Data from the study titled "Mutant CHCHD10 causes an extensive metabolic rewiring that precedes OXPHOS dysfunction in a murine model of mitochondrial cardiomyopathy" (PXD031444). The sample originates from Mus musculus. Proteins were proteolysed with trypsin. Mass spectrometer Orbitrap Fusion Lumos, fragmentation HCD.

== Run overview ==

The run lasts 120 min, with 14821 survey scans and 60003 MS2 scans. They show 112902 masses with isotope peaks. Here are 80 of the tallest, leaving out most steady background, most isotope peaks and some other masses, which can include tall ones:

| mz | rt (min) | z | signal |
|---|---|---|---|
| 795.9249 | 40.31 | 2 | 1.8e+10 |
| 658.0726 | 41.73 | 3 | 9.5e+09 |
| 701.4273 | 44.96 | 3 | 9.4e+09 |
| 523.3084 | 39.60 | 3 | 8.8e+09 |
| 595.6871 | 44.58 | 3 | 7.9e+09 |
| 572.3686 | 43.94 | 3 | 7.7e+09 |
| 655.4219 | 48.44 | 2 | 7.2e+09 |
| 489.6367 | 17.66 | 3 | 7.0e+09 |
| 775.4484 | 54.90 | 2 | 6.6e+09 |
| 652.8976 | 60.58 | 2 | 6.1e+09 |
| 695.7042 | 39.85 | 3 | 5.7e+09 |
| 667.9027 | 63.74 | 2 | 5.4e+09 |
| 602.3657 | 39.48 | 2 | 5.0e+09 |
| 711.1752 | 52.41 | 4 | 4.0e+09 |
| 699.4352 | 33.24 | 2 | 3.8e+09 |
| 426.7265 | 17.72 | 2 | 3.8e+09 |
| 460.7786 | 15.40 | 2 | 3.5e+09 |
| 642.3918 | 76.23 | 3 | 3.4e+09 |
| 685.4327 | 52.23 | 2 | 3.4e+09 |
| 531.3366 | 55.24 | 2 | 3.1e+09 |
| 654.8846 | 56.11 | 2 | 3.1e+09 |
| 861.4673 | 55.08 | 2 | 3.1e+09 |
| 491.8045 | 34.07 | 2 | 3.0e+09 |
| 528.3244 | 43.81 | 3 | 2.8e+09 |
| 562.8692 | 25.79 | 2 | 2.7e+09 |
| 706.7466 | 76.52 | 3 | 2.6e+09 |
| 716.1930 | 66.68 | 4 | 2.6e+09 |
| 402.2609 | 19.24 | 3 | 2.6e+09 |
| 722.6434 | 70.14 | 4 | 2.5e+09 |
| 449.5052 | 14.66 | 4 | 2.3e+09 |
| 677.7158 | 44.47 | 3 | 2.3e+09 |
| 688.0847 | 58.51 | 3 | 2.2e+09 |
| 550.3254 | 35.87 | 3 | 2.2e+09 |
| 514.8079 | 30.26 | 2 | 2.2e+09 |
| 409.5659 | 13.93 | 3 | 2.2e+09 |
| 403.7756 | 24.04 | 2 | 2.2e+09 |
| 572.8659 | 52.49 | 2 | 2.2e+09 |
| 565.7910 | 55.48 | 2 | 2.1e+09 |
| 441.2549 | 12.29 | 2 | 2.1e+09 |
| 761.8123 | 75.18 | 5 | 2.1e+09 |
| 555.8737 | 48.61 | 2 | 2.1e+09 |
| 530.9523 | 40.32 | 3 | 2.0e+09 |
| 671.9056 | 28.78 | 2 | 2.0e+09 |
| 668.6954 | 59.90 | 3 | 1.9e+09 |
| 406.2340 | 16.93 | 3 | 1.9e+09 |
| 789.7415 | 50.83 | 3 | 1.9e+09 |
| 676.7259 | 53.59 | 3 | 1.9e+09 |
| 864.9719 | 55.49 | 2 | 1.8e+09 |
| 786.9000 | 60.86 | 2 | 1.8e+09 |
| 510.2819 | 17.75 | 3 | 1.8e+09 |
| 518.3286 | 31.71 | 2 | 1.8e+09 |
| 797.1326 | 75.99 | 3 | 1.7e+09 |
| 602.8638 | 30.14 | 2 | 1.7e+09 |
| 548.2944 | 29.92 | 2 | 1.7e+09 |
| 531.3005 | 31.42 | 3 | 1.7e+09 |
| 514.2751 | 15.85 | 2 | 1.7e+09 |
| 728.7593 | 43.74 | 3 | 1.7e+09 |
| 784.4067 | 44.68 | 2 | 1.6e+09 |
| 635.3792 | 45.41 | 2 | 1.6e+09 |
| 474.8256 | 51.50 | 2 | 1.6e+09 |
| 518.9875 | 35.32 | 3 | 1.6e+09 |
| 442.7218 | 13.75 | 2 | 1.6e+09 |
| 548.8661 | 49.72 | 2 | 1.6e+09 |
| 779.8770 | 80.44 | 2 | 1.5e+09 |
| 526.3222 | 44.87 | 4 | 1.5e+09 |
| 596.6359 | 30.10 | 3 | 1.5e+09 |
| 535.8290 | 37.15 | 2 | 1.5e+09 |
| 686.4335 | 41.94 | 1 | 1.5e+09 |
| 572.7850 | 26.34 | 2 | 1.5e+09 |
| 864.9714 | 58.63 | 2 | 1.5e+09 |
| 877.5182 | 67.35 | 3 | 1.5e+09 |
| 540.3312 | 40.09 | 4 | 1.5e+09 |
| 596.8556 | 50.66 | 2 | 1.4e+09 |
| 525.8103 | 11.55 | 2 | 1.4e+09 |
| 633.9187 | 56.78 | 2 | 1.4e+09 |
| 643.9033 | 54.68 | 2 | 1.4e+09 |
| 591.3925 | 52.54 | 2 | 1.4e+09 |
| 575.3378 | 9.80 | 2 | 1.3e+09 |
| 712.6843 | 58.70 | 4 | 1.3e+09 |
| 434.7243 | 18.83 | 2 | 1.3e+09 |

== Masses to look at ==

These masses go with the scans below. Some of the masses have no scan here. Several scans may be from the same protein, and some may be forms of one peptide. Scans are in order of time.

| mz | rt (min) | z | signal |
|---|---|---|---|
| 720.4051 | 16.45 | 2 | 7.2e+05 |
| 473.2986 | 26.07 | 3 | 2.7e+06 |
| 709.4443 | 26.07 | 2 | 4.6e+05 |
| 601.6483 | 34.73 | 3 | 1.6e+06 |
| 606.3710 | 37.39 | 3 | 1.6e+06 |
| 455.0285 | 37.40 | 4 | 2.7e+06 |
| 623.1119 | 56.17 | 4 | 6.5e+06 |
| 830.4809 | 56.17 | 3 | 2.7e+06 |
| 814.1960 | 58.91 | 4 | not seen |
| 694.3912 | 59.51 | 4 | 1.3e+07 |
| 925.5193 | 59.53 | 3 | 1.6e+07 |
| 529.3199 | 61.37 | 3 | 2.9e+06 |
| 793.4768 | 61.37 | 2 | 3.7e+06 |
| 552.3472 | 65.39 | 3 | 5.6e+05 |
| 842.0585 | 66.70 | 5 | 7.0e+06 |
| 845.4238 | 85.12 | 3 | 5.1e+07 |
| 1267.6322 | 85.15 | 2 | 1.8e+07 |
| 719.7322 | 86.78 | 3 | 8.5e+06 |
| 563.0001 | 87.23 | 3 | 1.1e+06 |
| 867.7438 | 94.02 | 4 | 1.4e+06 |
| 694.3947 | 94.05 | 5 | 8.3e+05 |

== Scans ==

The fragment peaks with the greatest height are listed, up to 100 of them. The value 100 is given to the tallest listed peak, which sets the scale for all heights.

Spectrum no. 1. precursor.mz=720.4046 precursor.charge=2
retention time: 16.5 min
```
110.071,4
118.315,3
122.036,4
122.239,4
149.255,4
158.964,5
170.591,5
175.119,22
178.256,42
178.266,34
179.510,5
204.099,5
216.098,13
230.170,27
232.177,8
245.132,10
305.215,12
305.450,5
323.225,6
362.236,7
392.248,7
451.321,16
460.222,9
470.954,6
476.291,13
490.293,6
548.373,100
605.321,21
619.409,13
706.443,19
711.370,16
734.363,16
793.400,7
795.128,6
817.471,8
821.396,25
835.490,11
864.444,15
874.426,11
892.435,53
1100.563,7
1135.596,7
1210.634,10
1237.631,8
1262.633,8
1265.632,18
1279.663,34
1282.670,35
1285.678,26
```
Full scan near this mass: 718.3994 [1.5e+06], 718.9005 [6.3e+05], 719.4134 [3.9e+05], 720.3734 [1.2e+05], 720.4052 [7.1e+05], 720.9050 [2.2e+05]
Labelled peaks:
451.32: y1 +K[+304.2071]
548.37: y2 +P
619.41: y3 +A
706.44: y4 +S
835.49: y5 +E
362.24: b1 +[+304.2071]-G
490.29: b2 +Q
605.32: b3 +D
734.36: b4 +E
821.40: b5 +S
892.44: b6 +A
817.47: y5-H2O
874.43: b6-H2O
793.40: a5
864.44: a6
305.22: intact tag
Hits:
- [+304.2071]-GQDESAPK[+304.2071] 99%

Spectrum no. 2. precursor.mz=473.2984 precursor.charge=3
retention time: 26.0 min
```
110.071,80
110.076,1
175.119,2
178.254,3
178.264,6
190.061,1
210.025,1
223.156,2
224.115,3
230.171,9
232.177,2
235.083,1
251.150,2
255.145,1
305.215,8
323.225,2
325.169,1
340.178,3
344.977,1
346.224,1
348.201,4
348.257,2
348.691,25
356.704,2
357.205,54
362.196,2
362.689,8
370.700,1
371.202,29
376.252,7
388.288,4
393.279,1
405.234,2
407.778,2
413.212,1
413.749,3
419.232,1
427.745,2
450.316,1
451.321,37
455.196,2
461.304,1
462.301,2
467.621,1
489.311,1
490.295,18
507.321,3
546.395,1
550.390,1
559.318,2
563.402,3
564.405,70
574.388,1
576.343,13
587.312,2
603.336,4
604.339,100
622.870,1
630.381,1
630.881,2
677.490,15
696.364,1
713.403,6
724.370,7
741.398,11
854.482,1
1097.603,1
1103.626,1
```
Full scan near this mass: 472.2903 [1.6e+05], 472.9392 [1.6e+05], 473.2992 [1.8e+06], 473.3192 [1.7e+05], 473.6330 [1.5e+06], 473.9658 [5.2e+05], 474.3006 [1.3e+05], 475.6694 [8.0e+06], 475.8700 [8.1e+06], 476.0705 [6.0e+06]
Labelled peaks:
451.32: y1 +K[+304.2071]
564.41: y2 +L
677.49: y3 +I
407.78: y4(2+) +H
376.25: b1 +[+304.2071]-A
490.30: b2 +N
604.34: b3 +N
741.40: b4 +H
371.20: b4(2+)
854.48: b5 +I
427.75: b5(2+)
546.40: y2-H2O
587.31: b3-NH3
724.37: b4-NH3
362.20: b4-H2O(2+)
362.69: b4-NH3(2+)
419.23: b5-NH3(2+)
348.26: a1
462.30: a2
576.34: a3
713.40: a4
467.62: p-NH3(3+)
223.16: internal-HI-CO
251.15: internal-HI
110.07: H immonium
305.22: intact tag
Hits:
- [+304.2071]-ANNHILK[+304.2071] 99%

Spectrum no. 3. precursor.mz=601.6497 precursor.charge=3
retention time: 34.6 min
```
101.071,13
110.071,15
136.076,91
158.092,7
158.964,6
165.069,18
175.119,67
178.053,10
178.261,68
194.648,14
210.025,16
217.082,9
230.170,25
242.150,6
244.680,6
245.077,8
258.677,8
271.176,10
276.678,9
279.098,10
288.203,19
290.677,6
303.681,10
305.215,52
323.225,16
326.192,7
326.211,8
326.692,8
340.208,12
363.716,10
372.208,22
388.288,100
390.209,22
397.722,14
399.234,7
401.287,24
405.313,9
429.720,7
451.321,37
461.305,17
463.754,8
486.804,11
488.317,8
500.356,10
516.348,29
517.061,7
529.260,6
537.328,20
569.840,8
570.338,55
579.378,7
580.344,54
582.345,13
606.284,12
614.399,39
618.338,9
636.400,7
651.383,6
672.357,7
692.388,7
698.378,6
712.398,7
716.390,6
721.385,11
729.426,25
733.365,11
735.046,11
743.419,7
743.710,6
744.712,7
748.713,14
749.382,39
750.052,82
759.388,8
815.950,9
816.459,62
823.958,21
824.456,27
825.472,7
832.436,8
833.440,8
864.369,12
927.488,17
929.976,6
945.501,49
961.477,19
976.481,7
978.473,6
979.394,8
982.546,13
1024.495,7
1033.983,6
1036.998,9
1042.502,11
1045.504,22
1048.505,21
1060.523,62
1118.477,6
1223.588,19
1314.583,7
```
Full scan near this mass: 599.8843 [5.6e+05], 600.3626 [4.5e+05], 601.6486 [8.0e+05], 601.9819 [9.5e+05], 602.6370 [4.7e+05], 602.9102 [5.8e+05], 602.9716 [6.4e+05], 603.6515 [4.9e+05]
Labelled peaks:
175.12: y1 +R
288.20: y2 +I
401.29: y3 +L
500.36: y4 +V
614.40: y5 +N
729.43: y6 +D
816.46: y7 +S
945.50: y8 +E
1060.52: y9 +D
1223.59: y10 +Y
580.34: b2 +M[+15.9949]K[+304.2071]
290.68: b2(2+)
372.21: b3(2+) +Y
429.72: b4(2+) +D
158.09: y1-NH3
271.18: y2-NH3
712.40: y6-NH3
927.49: y8-H2O
516.35: b2-CH4SO
136.08: Y immonium
305.22: intact tag
Hits:
- M[+15.9949]K[+304.2071]YDESDNVLIR 99%

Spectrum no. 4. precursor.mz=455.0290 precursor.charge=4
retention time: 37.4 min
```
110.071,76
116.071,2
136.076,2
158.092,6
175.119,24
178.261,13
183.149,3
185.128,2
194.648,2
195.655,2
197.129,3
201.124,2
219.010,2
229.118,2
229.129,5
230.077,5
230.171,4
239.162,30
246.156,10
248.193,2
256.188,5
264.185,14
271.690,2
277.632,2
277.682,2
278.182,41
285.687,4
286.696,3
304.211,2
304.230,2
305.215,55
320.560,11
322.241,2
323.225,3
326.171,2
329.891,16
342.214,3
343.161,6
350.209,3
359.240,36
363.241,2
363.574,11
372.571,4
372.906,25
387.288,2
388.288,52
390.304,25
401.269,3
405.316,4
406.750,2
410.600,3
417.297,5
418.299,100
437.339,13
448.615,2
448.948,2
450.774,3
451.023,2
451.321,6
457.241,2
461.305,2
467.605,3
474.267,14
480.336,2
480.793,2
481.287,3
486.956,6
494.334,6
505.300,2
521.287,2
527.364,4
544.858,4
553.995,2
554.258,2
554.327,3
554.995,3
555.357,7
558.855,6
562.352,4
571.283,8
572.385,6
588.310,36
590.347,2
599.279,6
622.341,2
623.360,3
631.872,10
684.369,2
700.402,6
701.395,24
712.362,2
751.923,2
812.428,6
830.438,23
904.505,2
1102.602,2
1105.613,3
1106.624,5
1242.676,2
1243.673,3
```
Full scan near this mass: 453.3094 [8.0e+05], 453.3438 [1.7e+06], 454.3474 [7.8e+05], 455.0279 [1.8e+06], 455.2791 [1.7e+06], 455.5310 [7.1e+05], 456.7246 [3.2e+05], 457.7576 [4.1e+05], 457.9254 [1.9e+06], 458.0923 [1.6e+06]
Labelled peaks:
175.12: y1 +R
246.16: y2 +A
359.24: y3 +L
474.27: y4 +D
588.31: y5 +N
701.40: y6 +L
830.44: y7 +E
631.87: y8(2+) +K[+304.2071]
700.40: y9(2+) +H
418.30: b1 +[+304.2071]-I
555.36: b2 +H
278.18: b2(2+)
494.33: b3(2+) +K[+304.2071]
329.89: b3(3+)
558.86: b4(2+) +E
372.91: b4(3+)
410.60: b5(3+) +L
448.62: b6(3+) +N
486.96: b7(3+) +D
158.09: y1-NH3
229.13: y2-NH3
342.21: y3-NH3
457.24: y4-NH3
571.28: y5-NH3
684.37: y6-NH3
812.43: y7-H2O
623.36: y8-NH3(2+)
390.30: a1
527.36: a2
450.77: p-NH3(4+)
185.13: internal-LA
201.12: internal-DL-CO
229.12: internal-DL
230.08: internal-ND
343.16: internal-LND
562.35: internal-K[+304.2071]E
110.07: H immonium
305.22: intact tag
448.95: b6(3+) iso1
451.02: p-NH3(4+) iso1
Hits:
- [+304.2071]-IHK[+304.2071]ELNDLAR 99%

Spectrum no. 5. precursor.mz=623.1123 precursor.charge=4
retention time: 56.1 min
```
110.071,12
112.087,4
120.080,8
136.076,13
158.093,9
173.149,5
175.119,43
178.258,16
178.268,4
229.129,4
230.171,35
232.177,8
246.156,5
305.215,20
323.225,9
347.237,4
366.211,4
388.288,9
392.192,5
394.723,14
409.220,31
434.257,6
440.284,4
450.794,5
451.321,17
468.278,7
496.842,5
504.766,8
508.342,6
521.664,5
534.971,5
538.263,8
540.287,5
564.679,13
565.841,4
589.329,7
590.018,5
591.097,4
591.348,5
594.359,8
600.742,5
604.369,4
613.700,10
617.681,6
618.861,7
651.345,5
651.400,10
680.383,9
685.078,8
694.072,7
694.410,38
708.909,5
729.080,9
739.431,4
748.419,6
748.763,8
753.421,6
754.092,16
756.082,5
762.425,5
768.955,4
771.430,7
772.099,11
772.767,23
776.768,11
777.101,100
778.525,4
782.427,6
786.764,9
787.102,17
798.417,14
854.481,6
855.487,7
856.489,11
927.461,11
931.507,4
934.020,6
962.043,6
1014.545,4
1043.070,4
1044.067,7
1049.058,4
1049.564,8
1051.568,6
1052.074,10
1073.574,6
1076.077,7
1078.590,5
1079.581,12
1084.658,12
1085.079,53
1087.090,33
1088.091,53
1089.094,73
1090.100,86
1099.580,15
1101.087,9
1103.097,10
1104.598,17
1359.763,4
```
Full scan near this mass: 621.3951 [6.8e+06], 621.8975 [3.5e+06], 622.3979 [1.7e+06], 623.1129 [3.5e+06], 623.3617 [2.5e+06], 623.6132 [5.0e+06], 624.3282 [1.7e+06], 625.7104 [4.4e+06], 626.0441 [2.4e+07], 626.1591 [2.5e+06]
Labelled peaks:
175.12: y1 +R
246.16: y2 +A
409.22: y3 +Y
538.26: y4 +E
651.35: y5 +L
798.42: y6 +F
927.46: y7 +E
1359.76: y8 +K[+304.2071]
680.38: y8(2+)
468.28: b1 +[+304.2071]-Y
450.79: b2(2+) +K[+304.2071]
565.84: b4(2+) +TE
521.66: b5(3+) +K[+304.2071]
564.68: b6(3+) +E
613.70: b7(3+) +F
651.40: b8(3+) +L
694.41: b9(3+) +E
748.76: b10(3+) +Y
158.09: y1-NH3
229.13: y2-NH3
392.19: y3-NH3
440.28: a1
618.86: p-NH3(4+)
112.09: R-NH3 immonium
120.08: F immonium
136.08: Y immonium
305.22: intact tag
Hits:
- [+304.2071]-YK[+304.2071]TEK[+304.2071]EFLEYAR 99%

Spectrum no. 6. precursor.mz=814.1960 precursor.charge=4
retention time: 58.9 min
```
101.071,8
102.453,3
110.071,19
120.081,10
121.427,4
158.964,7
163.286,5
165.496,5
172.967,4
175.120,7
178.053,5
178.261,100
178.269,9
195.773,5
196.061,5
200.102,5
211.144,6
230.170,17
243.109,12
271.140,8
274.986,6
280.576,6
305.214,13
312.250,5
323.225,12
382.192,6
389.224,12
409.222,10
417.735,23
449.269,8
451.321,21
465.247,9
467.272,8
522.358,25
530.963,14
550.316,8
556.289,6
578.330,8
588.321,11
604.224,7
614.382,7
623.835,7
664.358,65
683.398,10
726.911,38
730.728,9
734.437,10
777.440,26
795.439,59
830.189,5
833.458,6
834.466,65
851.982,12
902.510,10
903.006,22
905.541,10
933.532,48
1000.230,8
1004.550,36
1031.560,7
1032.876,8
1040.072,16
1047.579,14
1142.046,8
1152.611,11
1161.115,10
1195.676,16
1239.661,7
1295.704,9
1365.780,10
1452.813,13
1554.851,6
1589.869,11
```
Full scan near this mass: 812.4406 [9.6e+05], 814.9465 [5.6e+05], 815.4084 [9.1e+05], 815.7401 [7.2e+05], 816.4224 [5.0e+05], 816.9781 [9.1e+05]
Labelled peaks:
451.32: y1 +K[+304.2071]
522.36: y2 +A
734.44: y4 +PD
1195.68: y8
1365.78: y10 +AV
683.40: y10(2+)
1452.81: y11 +S
726.91: y11(2+)
1589.87: y12 +H
795.44: y12(2+)
851.98: y13(2+) +L
902.51: y14(2+) +T
1004.55: y16(2+) +GF
1040.07: y17(2+) +A
1161.12: y19(2+) +NQ
1295.70: y22(2+) +LGV
449.27: b2 +[+304.2071]-GS
550.32: b3 +T
664.36: b4 +N
777.44: b5 +L
834.47: b6 +G
933.53: b7 +V
1047.58: b8 +N
1031.56: y17-NH3(2+)
1152.61: y19-NH3(2+)
905.54: a7
200.10: internal-QA
243.11: internal-NQ
271.14: internal-GVN
409.22: internal-LHSA
101.07: Q immonium
110.07: H immonium
120.08: F immonium
305.21: intact tag
Hits:
- [+304.2071]-GSTNLGVNQAGFTLHSAVYAARPDAK[+304.2071] 99%

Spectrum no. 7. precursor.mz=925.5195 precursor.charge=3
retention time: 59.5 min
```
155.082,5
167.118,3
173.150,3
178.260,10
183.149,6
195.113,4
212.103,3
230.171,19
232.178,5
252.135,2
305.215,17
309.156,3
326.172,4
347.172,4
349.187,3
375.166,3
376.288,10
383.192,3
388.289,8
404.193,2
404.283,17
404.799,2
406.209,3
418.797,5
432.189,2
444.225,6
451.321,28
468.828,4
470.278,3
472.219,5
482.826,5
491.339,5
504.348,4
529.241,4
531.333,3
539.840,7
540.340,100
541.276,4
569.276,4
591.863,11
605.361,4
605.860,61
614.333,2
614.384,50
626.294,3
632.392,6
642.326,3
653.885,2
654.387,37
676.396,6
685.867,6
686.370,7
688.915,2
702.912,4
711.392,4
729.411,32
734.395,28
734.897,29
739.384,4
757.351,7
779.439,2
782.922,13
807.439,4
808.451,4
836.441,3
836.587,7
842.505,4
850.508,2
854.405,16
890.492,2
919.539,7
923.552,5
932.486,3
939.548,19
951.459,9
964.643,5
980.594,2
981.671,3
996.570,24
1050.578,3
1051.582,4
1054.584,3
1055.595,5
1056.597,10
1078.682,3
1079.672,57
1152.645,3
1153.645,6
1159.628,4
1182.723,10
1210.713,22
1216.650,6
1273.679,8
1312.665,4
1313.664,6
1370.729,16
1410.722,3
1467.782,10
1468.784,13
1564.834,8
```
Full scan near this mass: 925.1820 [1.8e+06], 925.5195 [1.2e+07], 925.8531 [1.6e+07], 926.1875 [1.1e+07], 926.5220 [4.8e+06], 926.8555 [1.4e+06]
Labelled peaks:
451.32: y1 +K[+304.2071]
614.38: y2 +Y
729.41: y3 +D
939.55: y5 +PI
470.28: y5(2+)
996.57: y6 +G
1159.63: y7 +Y
1216.65: y8 +G
1273.68: y9 +G
1370.73: y10 +P
685.87: y10(2+)
1467.78: y11 +P
734.40: y11(2+)
1564.83: y12 +P
782.92: y12(2+)
404.28: b1 +[+304.2071]-V
836.59: b2 +K[+304.2071]
418.80: b2(2+)
964.64: b3 +Q
482.83: b3(2+)
1079.67: b4 +D
540.34: b4(2+)
1210.71: b5 +M
605.86: b5(2+)
654.39: b6(2+) +P
702.91: b7(2+) +P
531.33: b4-H2O(2+)
376.29: a1
1182.72: a5
155.08: internal-PG
167.12: internal-PP-CO
195.11: internal-PP
212.10: internal-PGG
252.14: internal-PPG
309.16: internal-PPGG
326.17: internal-PID
349.19: internal-PPPG
375.17: internal-PGGY
383.19: internal-GPID
406.21: internal-PPPGG
432.19: internal-PGGYG
472.22: internal-PPGGY
529.24: internal-PPGGYG
569.28: internal-PPPGGY
676.40: internal-K[+304.2071]QD
807.44: internal-K[+304.2071]QDM
305.22: intact tag
686.37: y10(2+) iso1
734.90: y11(2+) iso1
1468.78: y11 iso1
Hits:
- [+304.2071]-VK[+304.2071]QDMPPPGGYGPIDYK[+304.2071] 99%

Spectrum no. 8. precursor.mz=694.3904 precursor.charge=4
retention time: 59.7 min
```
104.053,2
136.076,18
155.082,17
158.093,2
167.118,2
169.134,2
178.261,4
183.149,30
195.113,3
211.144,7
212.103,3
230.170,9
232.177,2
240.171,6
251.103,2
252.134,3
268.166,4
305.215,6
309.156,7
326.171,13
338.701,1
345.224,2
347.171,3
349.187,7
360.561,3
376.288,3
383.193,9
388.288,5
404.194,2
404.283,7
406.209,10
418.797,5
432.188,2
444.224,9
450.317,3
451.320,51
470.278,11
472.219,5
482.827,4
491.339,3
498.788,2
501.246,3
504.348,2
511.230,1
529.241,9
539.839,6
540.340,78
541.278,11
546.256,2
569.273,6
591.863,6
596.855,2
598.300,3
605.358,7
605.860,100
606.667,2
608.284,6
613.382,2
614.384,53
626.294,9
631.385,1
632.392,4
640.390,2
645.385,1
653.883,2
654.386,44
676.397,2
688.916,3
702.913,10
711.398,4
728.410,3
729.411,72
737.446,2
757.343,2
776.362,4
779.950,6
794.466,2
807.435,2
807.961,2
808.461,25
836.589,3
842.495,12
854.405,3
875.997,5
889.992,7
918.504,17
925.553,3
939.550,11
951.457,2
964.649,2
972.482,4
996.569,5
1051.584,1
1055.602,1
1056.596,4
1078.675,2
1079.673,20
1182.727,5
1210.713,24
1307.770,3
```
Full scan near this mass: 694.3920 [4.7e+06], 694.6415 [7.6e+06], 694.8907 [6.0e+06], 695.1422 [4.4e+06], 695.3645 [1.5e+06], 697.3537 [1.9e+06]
The same neutral mass as scan 7, in a different charge state and at about the same time. Shared peaks include scan 7's b6(2+), b7(2+), y1, y2, y3, y5, y5(2+) and y6.
Labelled peaks:
451.32: y1 +K[+304.2071]
614.38: y2 +Y
729.41: y3 +D
842.50: y4 +I
939.55: y5 +P
470.28: y5(2+)
996.57: y6 +G
498.79: y6(2+)
404.28: b1 +[+304.2071]-V
836.59: b2 +K[+304.2071]
418.80: b2(2+)
964.65: b3 +Q
482.83: b3(2+)
1079.67: b4 +D
540.34: b4(2+)
1210.71: b5 +M
605.86: b5(2+)
1307.77: b6 +P
654.39: b6(2+)
702.91: b7(2+) +P
779.95: b9(2+) +PG
808.46: b10(2+) +G
889.99: b11(2+) +Y
918.50: b12(2+) +G
711.40: y3-H2O
596.86: b5-H2O(2+)
645.39: b6-H2O(2+)
376.29: a1
155.08: internal-PG
167.12: internal-PP-CO
183.15: internal-PI-CO
195.11: internal-PP
211.14: internal-PI
212.10: internal-PGG
252.13: internal-PPG
268.17: internal-GPI
309.16: internal-PPGG
326.17: internal-PID
349.19: internal-PPPG
383.19: internal-GPID
406.21: internal-PPPGG
432.19: internal-PGGYG
472.22: internal-PPGGY
529.24: internal-PPGGYG
569.27: internal-PPPGGY
676.40: internal-K[+304.2071]QD
807.44: internal-K[+304.2071]QDM
104.05: M immonium
136.08: Y immonium
305.22: intact tag
Hits:
- [+304.2071]-VK[+304.2071]QDMPPPGGYGPIDYK[+304.2071] 99%

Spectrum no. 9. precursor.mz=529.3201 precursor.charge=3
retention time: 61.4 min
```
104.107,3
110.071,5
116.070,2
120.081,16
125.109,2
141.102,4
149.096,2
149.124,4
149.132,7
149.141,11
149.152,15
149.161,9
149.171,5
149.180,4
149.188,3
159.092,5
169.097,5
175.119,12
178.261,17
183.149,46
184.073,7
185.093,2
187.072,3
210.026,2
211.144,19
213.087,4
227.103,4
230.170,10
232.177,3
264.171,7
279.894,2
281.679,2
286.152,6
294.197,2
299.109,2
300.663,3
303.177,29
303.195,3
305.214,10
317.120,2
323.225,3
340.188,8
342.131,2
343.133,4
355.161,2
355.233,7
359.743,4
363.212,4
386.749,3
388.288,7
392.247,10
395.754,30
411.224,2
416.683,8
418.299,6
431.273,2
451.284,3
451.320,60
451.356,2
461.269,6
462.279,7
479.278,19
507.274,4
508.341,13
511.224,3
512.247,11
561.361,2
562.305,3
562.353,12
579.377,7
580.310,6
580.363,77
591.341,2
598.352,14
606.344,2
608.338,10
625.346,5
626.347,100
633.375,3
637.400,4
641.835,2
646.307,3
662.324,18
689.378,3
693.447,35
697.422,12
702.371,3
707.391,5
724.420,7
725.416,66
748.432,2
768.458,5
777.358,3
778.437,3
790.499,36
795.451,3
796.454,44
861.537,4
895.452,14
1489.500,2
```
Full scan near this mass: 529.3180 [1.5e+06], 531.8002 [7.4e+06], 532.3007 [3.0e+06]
Labelled peaks:
451.32: y1 +K[+304.2071]
580.36: y2 +E
693.45: y3 +L
790.50: y4 +P
395.75: y4(2+)
861.54: y5 +A
431.27: y5(2+)
392.25: b1 +[+304.2071]-S
479.28: b2 +S
626.35: b3 +F
725.42: b4 +V
796.45: b5 +A
562.35: y2-H2O
281.68: y2-H2O(2+)
386.75: y4-H2O(2+)
461.27: b2-H2O
608.34: b3-H2O
778.44: b5-H2O
451.28: a2
598.35: a3
697.42: a4
768.46: a5
141.10: internal-AP-CO
169.10: internal-AP
183.15: internal-PL-CO
211.14: internal-PL
340.19: internal-PLE
411.22: internal-APLE
120.08: F immonium
305.21: intact tag
Hits:
- [+304.2071]-SSFVAPLEK[+304.2071] 99%

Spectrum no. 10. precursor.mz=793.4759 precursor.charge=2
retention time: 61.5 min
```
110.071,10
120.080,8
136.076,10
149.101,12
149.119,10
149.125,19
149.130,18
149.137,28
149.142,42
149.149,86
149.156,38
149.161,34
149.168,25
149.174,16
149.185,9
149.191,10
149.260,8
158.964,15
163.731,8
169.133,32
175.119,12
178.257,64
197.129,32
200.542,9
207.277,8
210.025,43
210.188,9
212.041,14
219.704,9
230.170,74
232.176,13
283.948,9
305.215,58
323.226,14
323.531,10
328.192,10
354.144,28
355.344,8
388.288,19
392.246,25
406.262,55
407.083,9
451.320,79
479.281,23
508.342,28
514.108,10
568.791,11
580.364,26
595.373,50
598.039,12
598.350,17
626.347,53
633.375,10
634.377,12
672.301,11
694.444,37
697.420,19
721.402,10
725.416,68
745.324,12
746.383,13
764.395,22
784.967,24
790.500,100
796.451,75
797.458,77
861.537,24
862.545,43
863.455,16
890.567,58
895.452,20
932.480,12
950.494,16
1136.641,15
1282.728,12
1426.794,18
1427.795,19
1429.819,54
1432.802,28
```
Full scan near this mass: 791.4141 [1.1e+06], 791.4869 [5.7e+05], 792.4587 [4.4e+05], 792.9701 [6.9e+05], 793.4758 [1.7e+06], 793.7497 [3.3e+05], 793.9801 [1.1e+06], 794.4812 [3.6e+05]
Same neutral mass as scan 9, in a different charge state and at about the same time. Shared peaks include scan 9's b2, b3, b4, b5, y1, y2, y4 and y5.
Labelled peaks:
451.32: y1 +K[+304.2071]
580.36: y2 +E
790.50: y4 +PL
861.54: y5 +A
392.25: b1 +[+304.2071]-S
479.28: b2 +S
626.35: b3 +F
725.42: b4 +V
796.45: b5 +A
598.35: a3
697.42: a4
784.97: p-NH3(2+)
120.08: F immonium
305.22: intact tag
797.46: b5 iso1
Hits:
- [+304.2071]-SSFVAPLEK[+304.2071] 99%

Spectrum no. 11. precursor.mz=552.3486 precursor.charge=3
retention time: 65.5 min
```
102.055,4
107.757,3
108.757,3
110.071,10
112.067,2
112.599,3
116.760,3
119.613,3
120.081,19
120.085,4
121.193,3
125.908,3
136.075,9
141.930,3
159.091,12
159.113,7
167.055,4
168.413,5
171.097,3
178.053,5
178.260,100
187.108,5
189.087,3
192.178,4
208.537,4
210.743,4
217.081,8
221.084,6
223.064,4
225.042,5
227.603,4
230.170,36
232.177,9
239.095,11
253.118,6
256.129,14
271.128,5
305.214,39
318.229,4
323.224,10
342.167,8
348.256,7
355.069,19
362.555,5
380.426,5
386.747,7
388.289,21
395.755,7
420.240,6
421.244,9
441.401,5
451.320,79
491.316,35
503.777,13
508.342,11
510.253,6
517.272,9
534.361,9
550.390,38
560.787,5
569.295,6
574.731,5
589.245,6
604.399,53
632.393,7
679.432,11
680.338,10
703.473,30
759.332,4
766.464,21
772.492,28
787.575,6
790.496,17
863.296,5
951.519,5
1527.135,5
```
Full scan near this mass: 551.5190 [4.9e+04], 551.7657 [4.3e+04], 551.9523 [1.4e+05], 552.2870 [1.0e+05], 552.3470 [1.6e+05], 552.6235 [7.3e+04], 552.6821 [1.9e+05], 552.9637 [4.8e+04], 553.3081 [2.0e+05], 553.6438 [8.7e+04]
Labelled peaks:
451.32: y1 +K[+304.2071]
550.39: y2 +V
679.43: y3 +E
766.46: y4 +S
632.39: y9(2+)
491.32: b2 +[+304.2071]-SV
604.40: b3 +L
703.47: b4 +V
790.50: b5 +S
772.49: b5-H2O
102.06: E immonium
305.21: intact tag
Hits:
- [+304.2071]-SVLVSVSEVK[+304.2071] 99%

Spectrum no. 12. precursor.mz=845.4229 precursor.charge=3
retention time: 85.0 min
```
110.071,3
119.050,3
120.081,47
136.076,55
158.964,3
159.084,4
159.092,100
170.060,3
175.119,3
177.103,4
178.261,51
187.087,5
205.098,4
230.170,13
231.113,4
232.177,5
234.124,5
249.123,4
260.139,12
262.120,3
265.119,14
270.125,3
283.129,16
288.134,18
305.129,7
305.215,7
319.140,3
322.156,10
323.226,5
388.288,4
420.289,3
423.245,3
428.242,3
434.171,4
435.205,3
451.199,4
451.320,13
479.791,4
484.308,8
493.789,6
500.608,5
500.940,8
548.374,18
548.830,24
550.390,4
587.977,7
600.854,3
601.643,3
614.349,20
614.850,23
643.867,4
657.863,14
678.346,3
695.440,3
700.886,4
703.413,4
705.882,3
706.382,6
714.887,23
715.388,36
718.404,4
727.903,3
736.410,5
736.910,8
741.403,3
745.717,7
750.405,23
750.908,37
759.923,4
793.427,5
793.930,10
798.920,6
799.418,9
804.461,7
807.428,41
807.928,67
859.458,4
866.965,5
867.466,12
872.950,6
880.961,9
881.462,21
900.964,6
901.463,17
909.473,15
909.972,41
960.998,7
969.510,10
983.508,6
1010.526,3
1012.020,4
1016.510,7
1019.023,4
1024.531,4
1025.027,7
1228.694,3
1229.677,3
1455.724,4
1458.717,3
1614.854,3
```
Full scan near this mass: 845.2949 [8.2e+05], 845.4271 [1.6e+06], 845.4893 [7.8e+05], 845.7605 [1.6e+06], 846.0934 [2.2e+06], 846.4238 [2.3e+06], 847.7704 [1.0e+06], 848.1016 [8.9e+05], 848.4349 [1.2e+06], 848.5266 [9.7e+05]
Labelled peaks:
283.13: y2 +YT
484.31: b3(2+) +[+304.2071]-TK[+304.2071]E
548.83: b4(2+) +E
614.35: b5(2+) +M
657.86: b6(2+) +S
714.89: b7(2+) +N
750.41: b8(2+) +A
807.43: b9(2+) +N
880.96: b10(2+) +F
909.47: b11(2+) +G
265.12: y2-H2O
451.20: y3-H2O
705.88: b7-H2O(2+)
741.40: b8-H2O(2+)
798.92: b9-NH3(2+)
900.96: b11-NH3(2+)
1024.53: b13-H2O(2+)
319.14: internal-NFG
435.21: internal-FTW
120.08: F immonium
136.08: Y immonium
159.09: W immonium
305.22: intact tag
614.85: b5(2+) iso1
715.39: b7(2+) iso1
750.91: b8(2+) iso1
799.42: b9-NH3(2+) iso1
807.93: b9(2+) iso1
1025.03: b13-H2O(2+) iso1
Hits:
- [+304.2071]-TK[+304.2071]EEMSNANFGFTWYT 99%

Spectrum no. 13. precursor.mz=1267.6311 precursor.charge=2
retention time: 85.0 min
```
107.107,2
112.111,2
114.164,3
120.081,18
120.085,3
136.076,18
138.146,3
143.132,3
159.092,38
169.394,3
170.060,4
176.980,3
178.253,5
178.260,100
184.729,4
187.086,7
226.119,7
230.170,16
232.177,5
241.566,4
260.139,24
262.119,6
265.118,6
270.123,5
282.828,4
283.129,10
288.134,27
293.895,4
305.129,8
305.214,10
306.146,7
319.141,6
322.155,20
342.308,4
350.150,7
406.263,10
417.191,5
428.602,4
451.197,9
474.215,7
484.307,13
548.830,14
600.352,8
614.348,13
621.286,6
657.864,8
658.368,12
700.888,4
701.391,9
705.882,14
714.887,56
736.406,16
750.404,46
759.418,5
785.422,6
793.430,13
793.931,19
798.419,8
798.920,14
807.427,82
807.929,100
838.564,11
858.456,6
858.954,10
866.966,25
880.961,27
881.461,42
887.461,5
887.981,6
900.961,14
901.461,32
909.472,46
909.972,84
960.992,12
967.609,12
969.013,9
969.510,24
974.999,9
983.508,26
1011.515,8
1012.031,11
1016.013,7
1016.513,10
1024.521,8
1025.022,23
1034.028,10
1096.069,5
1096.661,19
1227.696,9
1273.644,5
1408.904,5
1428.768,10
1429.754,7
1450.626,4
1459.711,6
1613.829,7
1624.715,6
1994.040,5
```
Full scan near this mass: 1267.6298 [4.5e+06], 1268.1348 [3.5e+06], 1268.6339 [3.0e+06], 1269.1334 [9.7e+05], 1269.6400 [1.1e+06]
The same neutral mass as scan 12, at another charge and at about the same time. Recurring here: scan 12's b8(2+), b9(2+), b10(2+), b11(2+) and y2.
Labelled peaks:
283.13: y2 +YT
406.26: b1 +[+304.2071]-T
838.56: b2 +K[+304.2071]
967.61: b3 +E
1227.70: b5 +EM
1428.77: b7 +SN
750.40: b8(2+) +A
807.43: b9(2+) +N
880.96: b10(2+) +F
909.47: b11(2+) +G
265.12: y2-H2O
451.20: y3-H2O
798.42: b9-H2O(2+)
798.92: b9-NH3(2+)
900.96: b11-NH3(2+)
1024.52: b13-H2O(2+)
1025.02: b13-NH3(2+)
288.13: internal-GFT-H2O
306.15: internal-GFT
319.14: internal-NFG
120.08: F immonium
136.08: Y immonium
159.09: W immonium
305.21: intact tag
807.93: b9(2+) iso1
881.46: b10(2+) iso1
909.97: b11(2+) iso1
Hits:
- [+304.2071]-TK[+304.2071]EEMSNANFGFTWYT 99%

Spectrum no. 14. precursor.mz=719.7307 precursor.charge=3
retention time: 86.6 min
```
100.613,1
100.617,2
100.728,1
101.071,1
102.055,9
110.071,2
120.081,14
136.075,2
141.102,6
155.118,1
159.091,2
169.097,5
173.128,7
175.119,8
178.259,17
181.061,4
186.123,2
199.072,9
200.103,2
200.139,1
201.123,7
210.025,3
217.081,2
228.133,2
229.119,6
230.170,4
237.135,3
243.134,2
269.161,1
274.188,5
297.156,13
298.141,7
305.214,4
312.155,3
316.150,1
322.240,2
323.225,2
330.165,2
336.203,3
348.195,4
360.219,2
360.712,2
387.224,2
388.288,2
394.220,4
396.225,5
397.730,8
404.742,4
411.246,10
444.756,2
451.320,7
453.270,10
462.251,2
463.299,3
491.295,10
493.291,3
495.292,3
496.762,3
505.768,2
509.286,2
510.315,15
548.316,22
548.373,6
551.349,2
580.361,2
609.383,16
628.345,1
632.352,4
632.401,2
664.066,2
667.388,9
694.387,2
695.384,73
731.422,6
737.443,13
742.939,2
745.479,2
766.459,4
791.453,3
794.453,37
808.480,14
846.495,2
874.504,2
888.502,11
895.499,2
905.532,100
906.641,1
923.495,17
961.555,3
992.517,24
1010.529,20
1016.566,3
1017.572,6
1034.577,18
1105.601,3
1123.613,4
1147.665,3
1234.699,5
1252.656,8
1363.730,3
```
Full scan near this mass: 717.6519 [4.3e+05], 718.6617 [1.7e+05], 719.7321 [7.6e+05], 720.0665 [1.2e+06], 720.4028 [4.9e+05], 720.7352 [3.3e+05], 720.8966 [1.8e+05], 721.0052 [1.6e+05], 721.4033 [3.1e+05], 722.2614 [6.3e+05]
Labelled peaks:
175.12: y1 +R
274.19: y2 +V
411.25: y3 +H
510.32: y4 +V
609.38: y5 +V
737.44: y6 +Q
808.48: y7 +A
404.74: y7(2+)
905.53: y8 +P
453.27: y8(2+)
1034.58: y9 +E
1147.67: y10 +L
1234.70: y11 +S
1363.73: y12 +E
491.30: b1 +[+304.2071]-W
548.32: b2 +G
695.38: b3 +F
794.45: b4 +V
923.50: b5 +E
1010.53: b6 +S
1123.61: b7 +L
1252.66: b8 +E
394.22: y3-NH3
493.29: y4-NH3
360.71: y6-NH3(2+)
791.45: y7-NH3
888.50: y8-NH3
444.76: y8-NH3(2+)
1016.57: y9-H2O
992.52: b6-H2O
1105.60: b7-H2O
463.30: a1
667.39: a3
766.46: a4
895.50: a5
141.10: internal-PA-CO
169.10: internal-PA
173.13: internal-SL-CO
199.07: internal-ES-H2O
200.10: internal-AQ
200.14: internal-QV-CO
201.12: internal-SL
217.08: internal-ES
228.13: internal-QV
229.12: internal-VE
237.14: internal-VH
243.13: internal-LE
297.16: internal-PAQ
298.14: internal-EPA
312.16: internal-ESL-H2O
316.15: internal-VES
330.17: internal-ESL
336.20: internal-VVH
396.23: internal-PAQV
495.29: internal-PAQVV
632.35: internal-PAQVVH
101.07: Q immonium
102.06: E immonium
110.07: H immonium
120.08: F immonium
159.09: W immonium
305.21: intact tag
Hits:
- [+304.2071]-WGFVESLEPAQVVHVR 99%

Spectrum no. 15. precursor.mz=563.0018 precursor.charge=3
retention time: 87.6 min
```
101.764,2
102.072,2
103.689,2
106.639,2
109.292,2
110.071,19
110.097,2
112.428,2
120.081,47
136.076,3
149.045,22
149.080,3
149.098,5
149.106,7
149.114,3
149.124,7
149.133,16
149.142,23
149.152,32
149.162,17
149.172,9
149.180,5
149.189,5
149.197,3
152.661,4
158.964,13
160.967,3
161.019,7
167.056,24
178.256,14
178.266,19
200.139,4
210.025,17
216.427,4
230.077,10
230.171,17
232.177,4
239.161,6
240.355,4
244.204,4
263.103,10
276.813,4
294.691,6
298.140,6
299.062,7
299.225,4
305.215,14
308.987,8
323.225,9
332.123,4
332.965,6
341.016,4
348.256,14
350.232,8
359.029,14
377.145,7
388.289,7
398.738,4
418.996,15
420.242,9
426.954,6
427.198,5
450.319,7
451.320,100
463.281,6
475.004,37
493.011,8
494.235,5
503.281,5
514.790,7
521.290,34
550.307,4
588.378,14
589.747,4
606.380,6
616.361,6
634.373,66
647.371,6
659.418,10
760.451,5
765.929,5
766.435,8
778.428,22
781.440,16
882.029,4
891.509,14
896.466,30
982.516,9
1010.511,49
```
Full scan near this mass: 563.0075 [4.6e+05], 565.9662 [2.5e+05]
Labelled peaks:
451.32: y1 +K[+304.2071]
420.24: b1 +[+304.2071]-D
521.29: b2 +T
634.37: b3 +I
781.44: b4 +F
896.47: b5 +D
1010.51: b6 +N
503.28: b2-H2O
616.36: b3-H2O
606.38: a3
982.52: a6
377.15: internal-FDN
120.08: F immonium
305.22: intact tag
Hits:
- [+304.2071]-DTIFDNILK[+304.2071] 90%

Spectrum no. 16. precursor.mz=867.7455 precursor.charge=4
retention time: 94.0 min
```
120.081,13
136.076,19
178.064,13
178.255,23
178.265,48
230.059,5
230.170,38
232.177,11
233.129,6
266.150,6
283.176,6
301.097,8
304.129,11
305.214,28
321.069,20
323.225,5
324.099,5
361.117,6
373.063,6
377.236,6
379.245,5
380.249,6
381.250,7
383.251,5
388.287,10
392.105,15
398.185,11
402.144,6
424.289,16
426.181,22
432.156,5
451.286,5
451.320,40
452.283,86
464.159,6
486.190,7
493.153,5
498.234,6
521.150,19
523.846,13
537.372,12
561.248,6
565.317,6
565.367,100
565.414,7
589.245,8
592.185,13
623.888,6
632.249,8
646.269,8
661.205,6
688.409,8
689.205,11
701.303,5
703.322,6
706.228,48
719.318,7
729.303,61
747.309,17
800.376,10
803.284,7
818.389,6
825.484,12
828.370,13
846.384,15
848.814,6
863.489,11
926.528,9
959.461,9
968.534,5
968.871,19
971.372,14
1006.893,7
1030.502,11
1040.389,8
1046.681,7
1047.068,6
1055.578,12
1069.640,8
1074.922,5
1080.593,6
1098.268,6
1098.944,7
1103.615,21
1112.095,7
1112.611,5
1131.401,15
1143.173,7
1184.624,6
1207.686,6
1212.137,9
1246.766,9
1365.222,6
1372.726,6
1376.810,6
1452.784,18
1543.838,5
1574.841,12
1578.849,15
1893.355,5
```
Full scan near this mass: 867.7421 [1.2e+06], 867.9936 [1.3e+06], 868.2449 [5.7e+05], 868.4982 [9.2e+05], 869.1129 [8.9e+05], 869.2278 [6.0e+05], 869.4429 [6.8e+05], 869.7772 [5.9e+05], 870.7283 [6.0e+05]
Labelled peaks:
451.32: y1 +K[+304.2071]
1046.68: y3 +YK[+304.2071]
523.85: y3(2+)
1246.77: y5 +AE
623.89: y5(2+)
688.41: y6(2+) +E
968.53: y16(3+)
452.28: b1 +[+304.2071]-F
565.37: b2 +I
825.48: b4 +PY
926.53: b5 +T
1055.58: b6 +E
1184.62: b7 +E
1047.07: b12(2+)
424.29: a1
537.37: a2
863.49: p-NH3(4+)
120.08: F immonium
136.08: Y immonium
305.21: intact tag
Hits:
- [+304.2071]-FIPYTEEFSEK[+304.2071]LEAEYK[+304.2071]K[+304.2071] 99%

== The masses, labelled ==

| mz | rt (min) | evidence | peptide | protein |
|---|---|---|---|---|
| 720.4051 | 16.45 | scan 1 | [+304.2071]-GQDESAPK[+304.2071] | Sec23ip |
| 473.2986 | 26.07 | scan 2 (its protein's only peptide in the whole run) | [+304.2071]-ANNHILK[+304.2071] | Serpind1 (rests on one peptide) |
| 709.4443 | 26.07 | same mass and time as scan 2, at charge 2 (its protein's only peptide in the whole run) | [+304.2071]-ANNHILK[+304.2071] | Serpind1 (rests on one peptide) |
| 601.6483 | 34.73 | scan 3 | M[+15.9949]K[+304.2071]YDESDNVLIR | Timm44 |
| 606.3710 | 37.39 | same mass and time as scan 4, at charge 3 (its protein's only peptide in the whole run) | [+304.2071]-IHK[+304.2071]ELNDLAR | Ube2d2 (rests on one peptide) |
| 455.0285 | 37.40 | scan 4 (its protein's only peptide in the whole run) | [+304.2071]-IHK[+304.2071]ELNDLAR | Ube2d2 (rests on one peptide) |
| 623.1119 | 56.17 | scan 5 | [+304.2071]-YK[+304.2071]TEK[+304.2071]EFLEYAR | Mrpl45 |
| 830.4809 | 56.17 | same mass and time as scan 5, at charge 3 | [+304.2071]-YK[+304.2071]TEK[+304.2071]EFLEYAR | Mrpl45 |
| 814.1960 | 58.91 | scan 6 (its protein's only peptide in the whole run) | [+304.2071]-GSTNLGVNQAGFTLHSAVYAARPDAK[+304.2071] | Add1 (rests on one peptide) |
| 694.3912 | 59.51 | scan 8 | [+304.2071]-VK[+304.2071]QDMPPPGGYGPIDYK[+304.2071] | Ndufa13 |
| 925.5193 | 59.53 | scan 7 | [+304.2071]-VK[+304.2071]QDMPPPGGYGPIDYK[+304.2071] | Ndufa13 |
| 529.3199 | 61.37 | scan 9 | [+304.2071]-SSFVAPLEK[+304.2071] | Serpinf1 |
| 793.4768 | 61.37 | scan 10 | [+304.2071]-SSFVAPLEK[+304.2071] | Serpinf1 |
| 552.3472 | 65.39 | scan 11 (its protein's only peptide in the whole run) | [+304.2071]-SVLVSVSEVK[+304.2071] | Trim16 (rests on one peptide) |
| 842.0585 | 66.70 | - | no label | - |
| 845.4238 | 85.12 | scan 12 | [+304.2071]-TK[+304.2071]EEMSNANFGFTWYT | Ndufa13 |
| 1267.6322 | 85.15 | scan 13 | [+304.2071]-TK[+304.2071]EEMSNANFGFTWYT | Ndufa13 |
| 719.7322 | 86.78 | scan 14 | [+304.2071]-WGFVESLEPAQVVHVR | Mrpl45 |
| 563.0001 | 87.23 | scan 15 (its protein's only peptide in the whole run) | [+304.2071]-DTIFDNILK[+304.2071] | Gna12 (rests on one peptide) |
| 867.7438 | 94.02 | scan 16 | [+304.2071]-FIPYTEEFSEK[+304.2071]LEAEYK[+304.2071]K[+304.2071] | Sec23ip |
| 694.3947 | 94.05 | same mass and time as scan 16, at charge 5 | [+304.2071]-FIPYTEEFSEK[+304.2071]LEAEYK[+304.2071]K[+304.2071] | Sec23ip |

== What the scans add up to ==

- Scans 1 and 16: 2 peptides of SEC23-interacting protein (Sec23ip, Q6NZC7). These scans cover residues 351-368 and 722-729 of its 998 residues.
- Scans 5 and 14: 2 peptides of Large ribosomal subunit protein mL45 (Mrpl45, Q9D0Q7). These scans cover residues 50-61 and 183-198 of its 306 residues.
- Scans 7, 8, 12 and 13: 2 peptides of NADH dehydrogenase [ubiquinone] 1 alpha subcomplex subunit 13 (Ndufa13, Q9ERS2). These scans cover residues 6-22 and 129-144 of its 144 residues.